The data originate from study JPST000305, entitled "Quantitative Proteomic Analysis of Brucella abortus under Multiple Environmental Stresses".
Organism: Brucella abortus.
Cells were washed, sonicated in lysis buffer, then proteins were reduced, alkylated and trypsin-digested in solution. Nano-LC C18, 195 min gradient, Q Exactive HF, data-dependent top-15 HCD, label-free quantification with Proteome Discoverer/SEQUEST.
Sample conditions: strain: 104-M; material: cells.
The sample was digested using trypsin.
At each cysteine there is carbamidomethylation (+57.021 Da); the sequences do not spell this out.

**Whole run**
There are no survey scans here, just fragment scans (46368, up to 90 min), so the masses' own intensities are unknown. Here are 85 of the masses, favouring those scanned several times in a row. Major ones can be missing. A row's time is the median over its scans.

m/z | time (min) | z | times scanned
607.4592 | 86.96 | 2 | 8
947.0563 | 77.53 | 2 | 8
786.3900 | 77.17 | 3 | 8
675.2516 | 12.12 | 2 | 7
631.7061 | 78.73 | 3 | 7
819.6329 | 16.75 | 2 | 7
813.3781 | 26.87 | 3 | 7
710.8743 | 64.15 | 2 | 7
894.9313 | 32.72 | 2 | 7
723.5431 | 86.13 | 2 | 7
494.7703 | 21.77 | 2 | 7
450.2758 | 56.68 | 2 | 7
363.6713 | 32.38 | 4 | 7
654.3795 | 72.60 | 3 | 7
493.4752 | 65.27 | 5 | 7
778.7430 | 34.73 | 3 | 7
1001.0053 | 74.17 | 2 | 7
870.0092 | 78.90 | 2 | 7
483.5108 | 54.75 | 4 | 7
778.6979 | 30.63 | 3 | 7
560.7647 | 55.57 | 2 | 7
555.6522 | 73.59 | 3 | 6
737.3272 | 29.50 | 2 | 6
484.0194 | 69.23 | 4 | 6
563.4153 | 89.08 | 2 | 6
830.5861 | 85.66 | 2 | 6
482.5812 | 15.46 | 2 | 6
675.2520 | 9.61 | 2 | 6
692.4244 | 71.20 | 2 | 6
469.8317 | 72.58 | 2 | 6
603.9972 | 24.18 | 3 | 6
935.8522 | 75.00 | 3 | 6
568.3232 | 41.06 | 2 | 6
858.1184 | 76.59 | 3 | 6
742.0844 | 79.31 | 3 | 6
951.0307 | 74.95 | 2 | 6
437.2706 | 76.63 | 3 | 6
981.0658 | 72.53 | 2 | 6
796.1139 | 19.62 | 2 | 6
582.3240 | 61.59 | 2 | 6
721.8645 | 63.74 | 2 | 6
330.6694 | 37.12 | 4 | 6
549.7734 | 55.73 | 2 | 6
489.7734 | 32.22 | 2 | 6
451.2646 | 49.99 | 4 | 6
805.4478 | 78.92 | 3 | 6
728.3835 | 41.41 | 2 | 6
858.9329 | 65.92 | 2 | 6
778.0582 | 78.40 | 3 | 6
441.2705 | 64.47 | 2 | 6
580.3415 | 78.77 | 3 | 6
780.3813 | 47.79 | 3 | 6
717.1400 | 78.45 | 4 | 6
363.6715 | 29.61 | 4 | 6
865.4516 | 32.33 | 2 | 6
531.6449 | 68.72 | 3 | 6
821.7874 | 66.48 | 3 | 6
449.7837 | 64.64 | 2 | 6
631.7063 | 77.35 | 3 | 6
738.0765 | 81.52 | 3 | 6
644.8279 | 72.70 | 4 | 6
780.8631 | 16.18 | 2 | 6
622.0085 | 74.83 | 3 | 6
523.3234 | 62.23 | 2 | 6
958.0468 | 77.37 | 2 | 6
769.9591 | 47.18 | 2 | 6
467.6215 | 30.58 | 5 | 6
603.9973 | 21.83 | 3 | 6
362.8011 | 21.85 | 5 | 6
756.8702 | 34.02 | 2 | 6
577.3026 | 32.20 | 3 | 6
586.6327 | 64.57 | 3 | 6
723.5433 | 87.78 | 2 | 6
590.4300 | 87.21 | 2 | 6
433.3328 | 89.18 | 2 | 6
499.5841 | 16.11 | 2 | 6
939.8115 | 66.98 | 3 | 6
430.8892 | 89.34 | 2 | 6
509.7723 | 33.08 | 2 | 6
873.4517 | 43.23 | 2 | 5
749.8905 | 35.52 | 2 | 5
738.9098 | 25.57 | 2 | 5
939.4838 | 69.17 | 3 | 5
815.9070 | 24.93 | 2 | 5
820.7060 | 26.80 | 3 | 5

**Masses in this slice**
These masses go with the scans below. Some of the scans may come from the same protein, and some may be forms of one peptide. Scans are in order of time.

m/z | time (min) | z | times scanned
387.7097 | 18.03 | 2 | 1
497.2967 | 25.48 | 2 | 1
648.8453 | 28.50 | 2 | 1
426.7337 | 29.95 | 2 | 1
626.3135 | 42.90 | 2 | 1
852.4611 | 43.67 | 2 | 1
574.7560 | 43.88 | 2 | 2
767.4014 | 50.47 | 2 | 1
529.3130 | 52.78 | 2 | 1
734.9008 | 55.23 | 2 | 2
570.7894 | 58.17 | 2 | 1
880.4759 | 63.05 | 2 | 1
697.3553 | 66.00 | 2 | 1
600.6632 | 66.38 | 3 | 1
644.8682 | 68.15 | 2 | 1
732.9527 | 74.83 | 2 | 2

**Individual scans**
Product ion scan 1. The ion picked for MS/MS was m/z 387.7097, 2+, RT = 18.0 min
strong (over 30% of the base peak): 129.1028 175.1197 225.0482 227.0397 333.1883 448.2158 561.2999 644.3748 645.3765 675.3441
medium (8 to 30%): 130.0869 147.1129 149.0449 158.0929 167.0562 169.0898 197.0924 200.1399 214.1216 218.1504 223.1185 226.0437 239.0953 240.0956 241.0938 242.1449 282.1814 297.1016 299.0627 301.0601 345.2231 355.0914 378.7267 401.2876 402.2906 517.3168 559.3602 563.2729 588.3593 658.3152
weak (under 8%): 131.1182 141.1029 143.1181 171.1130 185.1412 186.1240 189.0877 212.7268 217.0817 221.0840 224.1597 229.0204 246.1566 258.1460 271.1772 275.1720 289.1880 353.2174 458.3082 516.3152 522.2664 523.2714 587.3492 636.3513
Matches:
  VNIDGTR (confident, 99%)
Source protein: NAD-dependent epimerase/dehydratase domain-containing protein (BruAb2_0141, Q579U7)
Ion assignments:
- 158.0929: y1-NH3
- 175.1197: y1
- 186.1240: a2
- 197.0924: b2-NH3
- 214.1216: b2
- 333.1883: y3
- 448.2158: y4
- 561.2999: y5
- 658.3152: y6-NH3
- 675.3441: y6
Looks chimeric with: KGADILR (2+, m/z 386.74): y3 401.2876, y4 516.3152, y5 587.3492, y6 644.3748

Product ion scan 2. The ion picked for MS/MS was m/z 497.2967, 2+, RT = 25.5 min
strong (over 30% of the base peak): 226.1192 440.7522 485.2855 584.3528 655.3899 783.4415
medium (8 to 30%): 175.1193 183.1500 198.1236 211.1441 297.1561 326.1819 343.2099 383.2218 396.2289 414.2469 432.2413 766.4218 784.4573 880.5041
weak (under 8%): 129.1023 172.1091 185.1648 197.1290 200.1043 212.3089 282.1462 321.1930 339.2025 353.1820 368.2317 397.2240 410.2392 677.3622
Matches:
  IPQAVAAPAR (confident, 99%)
Source protein: SCP2 domain-containing protein (BruAb2_0890, Q577A7)
Ion assignments:
- 172.1091: internal-QA-CO
- 175.1193: y1
- 183.1500: a2
- 198.1236: internal-PQ-CO
- 200.1043: internal-QA
- 211.1441: b2
- 226.1192: internal-PQ
- 297.1561: internal-PQA
- 321.1930: b3-H2O
- 326.1819: y3-NH3
- 339.2025: b3
- 343.2099: y3
- 397.2240: y4-NH3
- 410.2392: b4
- 414.2469: y4
- 432.2413: y9-NH3++
- 440.7522: y9++
- 485.2855: y5
- 584.3528: y6
- 655.3899: y7
- 766.4218: y8-NH3
- 783.4415: y8
- 880.5041: y9

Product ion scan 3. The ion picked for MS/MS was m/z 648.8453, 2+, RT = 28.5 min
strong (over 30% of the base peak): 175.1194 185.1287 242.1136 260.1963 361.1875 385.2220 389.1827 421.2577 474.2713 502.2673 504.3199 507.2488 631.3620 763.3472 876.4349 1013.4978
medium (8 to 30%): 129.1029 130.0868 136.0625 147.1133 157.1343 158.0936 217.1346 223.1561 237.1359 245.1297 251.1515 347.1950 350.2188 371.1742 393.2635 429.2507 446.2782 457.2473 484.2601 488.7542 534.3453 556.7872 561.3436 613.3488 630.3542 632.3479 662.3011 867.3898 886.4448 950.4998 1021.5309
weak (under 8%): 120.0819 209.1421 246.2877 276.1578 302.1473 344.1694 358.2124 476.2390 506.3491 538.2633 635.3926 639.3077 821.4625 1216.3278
Matches:
  ALVHITGEEAEK (confident, 99%)
Source protein: Aminomethyltransferase, hypothetical (BruAb1_0684, Q57E75)
Ion assignments:
- 129.1029: y1-H2O
- 130.0868: y1-NH3
- 147.1133: y1
- 157.1343: a2
- 185.1287: b2
- 209.1421: internal-VH-CO
- 223.1561: internal-HI-CO
- 237.1359: internal-VH
- 251.1515: internal-HI
- 276.1578: y2
- 347.1950: y3
- 350.2188: internal-LVH
- 393.2635: a4
- 421.2577: b4
- 476.2390: y4
- 502.2673: b10-H2O++
- 506.3491: a5
- 507.2488: y9++
- 534.3453: b5
- 556.7872: y10++
- 635.3926: b6
- 662.3011: y6
- 763.3472: y7
- 821.4625: b8
- 876.4349: y8
- 950.4998: b9
- 1013.4978: y9
- 1021.5309: b10

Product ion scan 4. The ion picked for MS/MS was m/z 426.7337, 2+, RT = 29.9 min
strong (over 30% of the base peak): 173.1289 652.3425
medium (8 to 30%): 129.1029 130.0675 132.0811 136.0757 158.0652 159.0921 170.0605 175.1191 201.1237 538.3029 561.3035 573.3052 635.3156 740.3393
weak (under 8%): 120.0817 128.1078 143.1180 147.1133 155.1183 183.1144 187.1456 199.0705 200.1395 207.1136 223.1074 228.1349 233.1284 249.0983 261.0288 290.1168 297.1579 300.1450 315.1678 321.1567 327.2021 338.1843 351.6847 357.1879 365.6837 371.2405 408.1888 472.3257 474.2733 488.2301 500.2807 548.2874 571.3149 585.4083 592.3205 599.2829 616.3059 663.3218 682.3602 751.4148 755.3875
Matches:
  TVNLSYR (confident, 99%)
Source protein: Aminomethyltransferase, hypothetical (BruAb1_0684, Q57E75)
Ion assignments:
- 136.0757: immonium Y
- 173.1289: a2
- 175.1191: y1
- 183.1144: b2-H2O
- 200.1395: internal-NL-CO
- 201.1237: b2
- 228.1349: internal-NL
- 297.1579: b3-H2O
- 315.1678: b3
- 321.1567: y2-NH3
- 327.2021: internal-VNL
- 338.1843: y2
- 408.1888: y3-NH3
- 538.3029: y4
- 635.3156: y5-NH3
- 652.3425: y5
- 751.4148: y6

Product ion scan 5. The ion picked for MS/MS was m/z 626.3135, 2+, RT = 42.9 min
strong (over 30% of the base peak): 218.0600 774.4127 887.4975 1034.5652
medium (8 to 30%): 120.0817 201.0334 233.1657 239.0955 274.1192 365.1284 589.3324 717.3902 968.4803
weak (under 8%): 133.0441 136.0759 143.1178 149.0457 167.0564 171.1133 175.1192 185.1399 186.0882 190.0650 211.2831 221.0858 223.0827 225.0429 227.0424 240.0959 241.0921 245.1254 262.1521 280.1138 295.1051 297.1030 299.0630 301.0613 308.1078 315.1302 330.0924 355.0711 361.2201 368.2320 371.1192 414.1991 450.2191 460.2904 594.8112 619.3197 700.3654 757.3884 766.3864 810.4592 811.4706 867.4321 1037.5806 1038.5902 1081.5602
Matches:
  GCFIGQEVVSR (confident, 99%)
Source protein: Aminomethyltransferase, hypothetical (BruAb1_0684, Q57E75)
Ion assignments:
- 120.0817: immonium F
- 133.0441: immonium C(cam)
- 143.1178: internal-IG-CO
- 171.1133: internal-IG
- 175.1192: y1
- 186.0882: internal-GQ
- 190.0650: a2
- 218.0600: b2
- 245.1254: y2-NH3
- 262.1521: y2
- 280.1138: internal-CF-CO
- 308.1078: internal-CF
- 315.1302: internal-GQE
- 361.2201: y3
- 365.1284: b3
- 414.1991: internal-GQEV
- 460.2904: y4
- 589.3324: y5
- 700.3654: y6-NH3
- 717.3902: y6
- 757.3884: y7-NH3
- 774.4127: y7
- 887.4975: y8
- 1034.5652: y9

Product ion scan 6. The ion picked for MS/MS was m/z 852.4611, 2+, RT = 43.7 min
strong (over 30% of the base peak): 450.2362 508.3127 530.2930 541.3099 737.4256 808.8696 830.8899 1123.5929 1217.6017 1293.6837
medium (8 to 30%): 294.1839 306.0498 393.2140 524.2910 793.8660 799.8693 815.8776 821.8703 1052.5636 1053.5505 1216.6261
Matches:
  EPLAGIASNNPVPPATR (fairly confident, 90%)
Source protein: NAD-dependent epimerase/dehydratase domain-containing protein (BruAb2_0141, Q579U7)
Ion assignments:
- 294.1839: internal-PVP
- 393.2140: b4-H2O
- 450.2362: b5-H2O
- 524.2910: y5-NH3
- 541.3099: y5
- 737.4256: y7
- 1052.5636: y10
- 1123.5929: y11
- 1293.6837: y13

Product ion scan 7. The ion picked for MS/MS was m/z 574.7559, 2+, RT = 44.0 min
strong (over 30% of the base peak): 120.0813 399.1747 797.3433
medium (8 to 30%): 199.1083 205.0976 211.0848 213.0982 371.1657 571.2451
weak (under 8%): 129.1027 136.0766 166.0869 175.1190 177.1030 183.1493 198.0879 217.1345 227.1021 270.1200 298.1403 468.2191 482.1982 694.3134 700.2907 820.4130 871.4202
Matches:
  FGFPEAETGHG (confident, 99%)
Source protein: Aminomethyltransferase, hypothetical (BruAb1_0684, Q57E75)
Ion assignments:
- 120.0813: immonium F
- 177.1030: a2
- 199.1083: internal-PE-CO
- 205.0976: b2
- 213.0982: y2
- 227.1021: internal-PE
- 270.1200: y3
- 298.1403: internal-PEA
- 371.1657: y4
- 399.1747: y8++
- 482.1982: y5-H2O
- 571.2451: y6
- 700.2907: y7
- 797.3433: y8

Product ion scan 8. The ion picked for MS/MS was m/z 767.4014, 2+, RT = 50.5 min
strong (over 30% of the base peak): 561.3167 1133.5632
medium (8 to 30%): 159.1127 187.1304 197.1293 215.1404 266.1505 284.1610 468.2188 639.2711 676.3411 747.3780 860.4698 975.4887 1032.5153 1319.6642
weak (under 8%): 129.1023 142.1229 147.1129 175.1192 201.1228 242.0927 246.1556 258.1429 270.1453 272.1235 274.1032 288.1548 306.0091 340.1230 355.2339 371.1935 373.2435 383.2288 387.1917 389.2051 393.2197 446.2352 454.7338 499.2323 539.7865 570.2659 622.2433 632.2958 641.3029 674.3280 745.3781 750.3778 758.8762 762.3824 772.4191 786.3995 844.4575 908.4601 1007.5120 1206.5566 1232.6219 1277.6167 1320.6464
Matches:
  ITSVTGDIADPAFAR (confident, 99%)
Source protein: NAD-dependent epimerase/dehydratase domain-containing protein (BruAb2_0141, Q579U7)
Ion assignments:
- 175.1192: y1
- 197.1293: b2-H2O
- 201.1228: internal-VT
- 215.1404: b2
- 246.1556: y2
- 258.1429: internal-VTG
- 270.1453: internal-TSV-H2O
- 274.1032: internal-TGD
- 284.1610: b3-H2O
- 288.1548: internal-TSV
- 383.2288: b4-H2O
- 389.2051: internal-TSVT
- 393.2197: y3
- 561.3167: y5
- 674.3280: b7
- 676.3411: y6
- 747.3780: y7
- 758.8762: prec-NH3++
- 860.4698: y8
- 975.4887: y9
- 1032.5153: y10
- 1133.5632: y11
- 1232.6219: y12
- 1319.6642: y13

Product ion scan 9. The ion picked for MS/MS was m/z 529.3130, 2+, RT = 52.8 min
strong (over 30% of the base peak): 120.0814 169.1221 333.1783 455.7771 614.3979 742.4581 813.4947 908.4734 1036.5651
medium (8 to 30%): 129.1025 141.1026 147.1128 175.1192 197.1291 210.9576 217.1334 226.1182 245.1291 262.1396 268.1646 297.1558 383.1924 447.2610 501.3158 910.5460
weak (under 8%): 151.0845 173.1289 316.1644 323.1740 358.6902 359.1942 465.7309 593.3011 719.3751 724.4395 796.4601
Matches:
  FPAQLNVLR (confident, 99%)
Source protein: Aminomethyltransferase, hypothetical (BruAb1_0684, Q57E75)
Ion assignments:
- 120.0814: immonium F
- 175.1192: y1
- 217.1334: a2
- 245.1291: b2
- 297.1558: internal-PAQ
- 316.1644: b3
- 447.2610: y8-NH3++
- 455.7771: y8++
- 501.3158: y4
- 614.3979: y5
- 742.4581: y6
- 796.4601: y7-NH3
- 813.4947: y7
- 910.5460: y8

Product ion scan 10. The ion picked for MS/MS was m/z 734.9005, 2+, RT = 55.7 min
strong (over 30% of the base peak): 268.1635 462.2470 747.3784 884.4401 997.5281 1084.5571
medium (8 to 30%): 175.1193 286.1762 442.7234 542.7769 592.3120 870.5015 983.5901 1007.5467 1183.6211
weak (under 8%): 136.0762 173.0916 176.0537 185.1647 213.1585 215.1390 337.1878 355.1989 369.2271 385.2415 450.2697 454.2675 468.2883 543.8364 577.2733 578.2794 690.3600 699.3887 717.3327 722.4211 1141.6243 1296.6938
Matches:
  ATLVSLHGIDWTR (confident, 99%)
Source protein: Probable farnesyl diphosphate synthase (ispA, Q57BA6)
Ion assignments:
- 173.0916: b2
- 175.1193: y1
- 185.1647: internal-LV-CO
- 213.1585: internal-LV
- 215.1390: internal-TL
- 268.1635: b3-H2O
- 286.1762: b3
- 385.2415: b4
- 442.7234: y7++
- 454.2675: b5-H2O
- 462.2470: y3
- 542.7769: y9++
- 577.2733: y4
- 592.3120: y10++
- 690.3600: y5
- 699.3887: y12++
- 722.4211: b7
- 747.3784: y6
- 884.4401: y7
- 997.5281: y8
- 1007.5467: b10
- 1084.5571: y9
- 1183.6211: y10
- 1296.6938: y11

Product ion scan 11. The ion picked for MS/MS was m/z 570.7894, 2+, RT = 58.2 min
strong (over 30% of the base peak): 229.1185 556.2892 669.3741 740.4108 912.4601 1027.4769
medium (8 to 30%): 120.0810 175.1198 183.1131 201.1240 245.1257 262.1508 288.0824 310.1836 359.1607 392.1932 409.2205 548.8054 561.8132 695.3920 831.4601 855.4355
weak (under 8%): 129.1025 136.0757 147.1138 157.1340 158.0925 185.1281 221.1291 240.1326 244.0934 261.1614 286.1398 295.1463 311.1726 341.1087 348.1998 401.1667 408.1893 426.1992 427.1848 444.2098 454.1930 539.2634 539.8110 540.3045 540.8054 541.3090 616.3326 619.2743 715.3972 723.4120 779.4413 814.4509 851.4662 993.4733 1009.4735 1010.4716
Matches:
  LDGDALFFSR (confident, 99%)
Source protein: SCP2 domain-containing protein (BruAb2_0890, Q577A7)
Ion assignments:
- 120.0810: immonium F
- 157.1340: internal-AL-CO
- 158.0925: y1-NH3
- 175.1198: y1
- 185.1281: internal-AL
- 201.1240: a2
- 229.1185: b2
- 244.0934: internal-GDA
- 245.1257: y2-NH3
- 261.1614: internal-LF
- 262.1508: y2
- 286.1398: b3
- 288.0824: internal-DGD
- 295.1463: internal-FF
- 392.1932: y3-NH3
- 401.1667: b4
- 409.2205: y3
- 454.1930: b5-H2O
- 539.2634: y4-NH3
- 556.2892: y4
- 669.3741: y5
- 740.4108: y6
- 855.4355: y7
- 912.4601: y8
- 1009.4735: y9-H2O
- 1010.4716: y9-H2O iso1
- 1027.4769: y9

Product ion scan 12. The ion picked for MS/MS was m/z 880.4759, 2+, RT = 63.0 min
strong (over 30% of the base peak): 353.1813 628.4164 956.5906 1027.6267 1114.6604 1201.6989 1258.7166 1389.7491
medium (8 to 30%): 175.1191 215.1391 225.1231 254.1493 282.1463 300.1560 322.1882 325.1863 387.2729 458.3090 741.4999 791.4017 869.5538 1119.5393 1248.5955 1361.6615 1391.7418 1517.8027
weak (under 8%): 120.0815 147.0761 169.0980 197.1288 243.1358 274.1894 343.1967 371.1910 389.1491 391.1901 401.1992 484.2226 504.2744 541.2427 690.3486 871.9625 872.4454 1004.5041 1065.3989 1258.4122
Matches:
  EIGAMGSSASQIGLALVR (confident, 99%)
Source protein: Aminomethyltransferase, hypothetical (BruAb1_0684, Q57E75)
Ion assignments:
- 175.1191: y1
- 215.1391: a2
- 225.1231: b2-H2O
- 243.1358: b2
- 274.1894: y2
- 282.1463: b3-H2O
- 300.1560: b3
- 343.1967: a4
- 353.1813: b4-H2O
- 371.1910: b4
- 387.2729: y3
- 458.3090: y4
- 484.2226: b5-H2O
- 541.2427: b6-H2O
- 628.4164: y6
- 741.4999: y7
- 869.5538: y8
- 871.9625: prec-NH3++
- 956.5906: y9
- 1027.6267: y10
- 1114.6604: y11
- 1201.6989: y12
- 1258.7166: y13
- 1389.7491: y14
- 1517.8027: y16

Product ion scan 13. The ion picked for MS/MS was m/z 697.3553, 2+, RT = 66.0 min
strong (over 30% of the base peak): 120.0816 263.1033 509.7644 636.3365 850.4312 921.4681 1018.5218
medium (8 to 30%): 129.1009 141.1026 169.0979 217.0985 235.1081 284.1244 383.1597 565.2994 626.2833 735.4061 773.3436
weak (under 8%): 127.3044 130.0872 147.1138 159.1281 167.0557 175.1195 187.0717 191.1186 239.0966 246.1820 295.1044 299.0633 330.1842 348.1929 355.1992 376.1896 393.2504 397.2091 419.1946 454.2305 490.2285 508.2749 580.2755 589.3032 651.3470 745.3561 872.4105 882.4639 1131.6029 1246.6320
Matches:
  FDLPADVAGDFVK (confident, 99%)
Source protein: Aminomethyltransferase, hypothetical (BruAb1_0684, Q57E75)
Ion assignments:
- 120.0816: immonium F
- 129.1009: y1-H2O
- 130.0872: y1-NH3
- 141.1026: internal-PA-CO
- 147.1138: y1
- 169.0979: internal-PA
- 187.0717: internal-AD
- 235.1081: a2
- 246.1820: y2
- 263.1033: b2
- 284.1244: internal-PAD
- 348.1929: a3
- 376.1896: b3
- 393.2504: y3
- 397.2091: internal-DLPA
- 419.1946: internal-GDFV
- 454.2305: internal-PADVA
- 508.2749: y4
- 509.7644: y10++
- 565.2994: y5
- 636.3365: y6
- 735.4061: y7
- 850.4312: y8
- 921.4681: y9
- 1018.5218: y10
- 1131.6029: y11
- 1246.6320: y12

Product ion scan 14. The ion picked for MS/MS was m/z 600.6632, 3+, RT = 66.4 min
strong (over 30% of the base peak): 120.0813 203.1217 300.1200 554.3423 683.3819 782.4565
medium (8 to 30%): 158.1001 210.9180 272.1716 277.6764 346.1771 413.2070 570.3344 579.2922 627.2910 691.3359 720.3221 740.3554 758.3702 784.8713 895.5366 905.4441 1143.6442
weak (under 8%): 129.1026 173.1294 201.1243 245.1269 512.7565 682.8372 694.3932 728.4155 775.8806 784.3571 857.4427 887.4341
Matches:
  PSDLPFTFLVEPGKPR (confident, 99%)
Source protein: SCP2 domain-containing protein (BruAb2_0890, Q577A7)
Ion assignments:
- 120.0813: immonium F
- 245.1269: internal-PF
- 272.1716: y2
- 277.6764: y5++
- 300.1200: b3
- 346.1771: internal-PFT
- 413.2070: b4
- 554.3423: y5
- 683.3819: y6
- 694.3932: y12++
- 740.3554: b7-H2O
- 758.3702: b7
- 782.4565: y7
- 887.4341: b8-H2O
- 895.5366: y8
- 905.4441: b8
- 1143.6442: y10

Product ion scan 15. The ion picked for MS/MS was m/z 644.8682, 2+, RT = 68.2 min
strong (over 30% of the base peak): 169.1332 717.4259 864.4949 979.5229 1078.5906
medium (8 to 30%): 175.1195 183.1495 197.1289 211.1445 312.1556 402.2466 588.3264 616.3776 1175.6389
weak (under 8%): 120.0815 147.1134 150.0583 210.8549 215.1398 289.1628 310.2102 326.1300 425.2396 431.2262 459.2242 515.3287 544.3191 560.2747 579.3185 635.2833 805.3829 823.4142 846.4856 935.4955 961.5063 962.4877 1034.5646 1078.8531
Matches:
  LPVDFTTLLNR (confident, 99%)
Source protein: Probable farnesyl diphosphate synthase (ispA, Q57BA6)
Ion assignments:
- 120.0815: immonium F
- 169.1332: internal-PV-CO
- 175.1195: y1
- 183.1495: a2
- 197.1289: internal-PV
- 211.1445: b2
- 215.1398: internal-TL
- 289.1628: y2
- 310.2102: b3
- 312.1556: internal-PVD
- 402.2466: y3
- 425.2396: b4
- 459.2242: internal-PVDF
- 515.3287: y4
- 560.2747: internal-PVDFT
- 579.3185: y10-H2O++
- 588.3264: y10++
- 616.3776: y5
- 717.4259: y6
- 846.4856: y7-H2O
- 864.4949: y7
- 961.5063: y8-H2O
- 962.4877: y8-NH3
- 979.5229: y8
- 1078.5906: y9
- 1175.6389: y10

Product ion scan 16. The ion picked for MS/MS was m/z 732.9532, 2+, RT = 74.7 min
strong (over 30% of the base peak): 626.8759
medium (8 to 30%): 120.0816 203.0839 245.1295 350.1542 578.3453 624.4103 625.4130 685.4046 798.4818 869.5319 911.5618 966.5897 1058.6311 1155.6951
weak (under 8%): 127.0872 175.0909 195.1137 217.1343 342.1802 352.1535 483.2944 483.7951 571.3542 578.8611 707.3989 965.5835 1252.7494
Matches:
  LVPPFLLNPLVSR (confident, 99%)
Source protein: SCP2 domain-containing protein (BruAb2_0890, Q577A7)
Ion assignments:
- 120.0816: immonium F
- 195.1137: internal-PP
- 217.1343: internal-PF-CO
- 245.1295: internal-PF
- 342.1802: internal-PPF
- 571.3542: y5
- 578.3453: y10++
- 626.8759: y11++
- 685.4046: y6
- 798.4818: y7
- 911.5618: y8
- 1058.6311: y9
- 1155.6951: y10
- 1252.7494: y11

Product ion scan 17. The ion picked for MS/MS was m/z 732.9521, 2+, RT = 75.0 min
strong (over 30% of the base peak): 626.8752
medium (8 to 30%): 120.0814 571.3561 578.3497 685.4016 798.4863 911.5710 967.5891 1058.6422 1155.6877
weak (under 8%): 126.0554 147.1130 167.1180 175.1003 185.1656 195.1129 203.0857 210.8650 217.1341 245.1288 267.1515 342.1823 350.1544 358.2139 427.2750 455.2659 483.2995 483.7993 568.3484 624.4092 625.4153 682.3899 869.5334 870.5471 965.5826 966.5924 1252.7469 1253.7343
The same precursor as scan 16 and at about the same time. The peaks in common include that scan's y6, y7, y8, y9, y10, y10++, y11 and y11++.
Matches:
  LVPPFLLNPLVSR (confident, 99%)
Source protein: SCP2 domain-containing protein (BruAb2_0890, Q577A7)
Ion assignments:
- 120.0814: immonium F
- 167.1180: internal-PP-CO
- 185.1656: a2
- 195.1129: internal-PP
- 217.1341: internal-PF-CO
- 245.1288: internal-PF
- 342.1823: internal-PPF
- 358.2139: internal-PFL
- 455.2659: internal-PPFL
- 568.3484: internal-PPFLL
- 571.3561: y5
- 578.3497: y10++
- 626.8752: y11++
- 682.3899: internal-PPFLLN
- 685.4016: y6
- 798.4863: y7
- 911.5710: y8
- 1058.6422: y9
- 1155.6877: y10
- 1252.7469: y11

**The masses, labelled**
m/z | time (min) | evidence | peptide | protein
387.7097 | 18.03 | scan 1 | VNIDGTR | NAD-dependent epimerase/dehydratase domain-containing protein (Q579U7)
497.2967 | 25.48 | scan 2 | IPQAVAAPAR | SCP2 domain-containing protein (Q577A7)
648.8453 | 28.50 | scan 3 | ALVHITGEEAEK | Aminomethyltransferase, hypothetical (Q57E75)
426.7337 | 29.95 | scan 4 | TVNLSYR | Aminomethyltransferase, hypothetical (Q57E75)
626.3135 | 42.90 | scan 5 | GCFIGQEVVSR | Aminomethyltransferase, hypothetical (Q57E75)
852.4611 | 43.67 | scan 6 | EPLAGIASNNPVPPATR | NAD-dependent epimerase/dehydratase domain-containing protein (Q579U7)
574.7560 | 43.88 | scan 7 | FGFPEAETGHG | Aminomethyltransferase, hypothetical (Q57E75)
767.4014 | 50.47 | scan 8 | ITSVTGDIADPAFAR | NAD-dependent epimerase/dehydratase domain-containing protein (Q579U7)
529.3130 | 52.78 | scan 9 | FPAQLNVLR | Aminomethyltransferase, hypothetical (Q57E75)
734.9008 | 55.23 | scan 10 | ATLVSLHGIDWTR | ispA
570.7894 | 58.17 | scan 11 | LDGDALFFSR | SCP2 domain-containing protein (Q577A7)
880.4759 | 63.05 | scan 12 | EIGAMGSSASQIGLALVR | Aminomethyltransferase, hypothetical (Q57E75)
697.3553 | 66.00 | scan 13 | FDLPADVAGDFVK | Aminomethyltransferase, hypothetical (Q57E75)
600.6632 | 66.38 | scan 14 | PSDLPFTFLVEPGKPR | SCP2 domain-containing protein (Q577A7)
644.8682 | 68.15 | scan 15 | LPVDFTTLLNR | ispA
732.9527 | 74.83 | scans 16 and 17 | LVPPFLLNPLVSR | SCP2 domain-containing protein (Q577A7)

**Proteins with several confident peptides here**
- Scans 1, 6 and 8: 3 peptides of NAD-dependent epimerase/dehydratase domain-containing protein (BruAb2_0141, Q579U7). These scans cover residues 51-65, 96-102 and 197-213 of its 321 residues.
- Scans 2, 11, 14, 16 and 17: 4 peptides of SCP2 domain-containing protein (BruAb2_0890, Q577A7). These scans cover residues 4-26, 54-69 and 100-109 of its 174 residues.
- Scans 3, 4, 5, 7, 9, 12 and 13: 7 peptides of Aminomethyltransferase, hypothetical (BruAb1_0684, Q57E75). These scans cover residues 7-25, 70-82, 125-133, 186-196, 229-246 and 277-287 of its 287 residues.
- Scans 10 and 15: 2 peptides of Probable farnesyl diphosphate synthase (ispA, Q57BA6). These scans cover residues 4-14 and 256-268 of its 304 residues.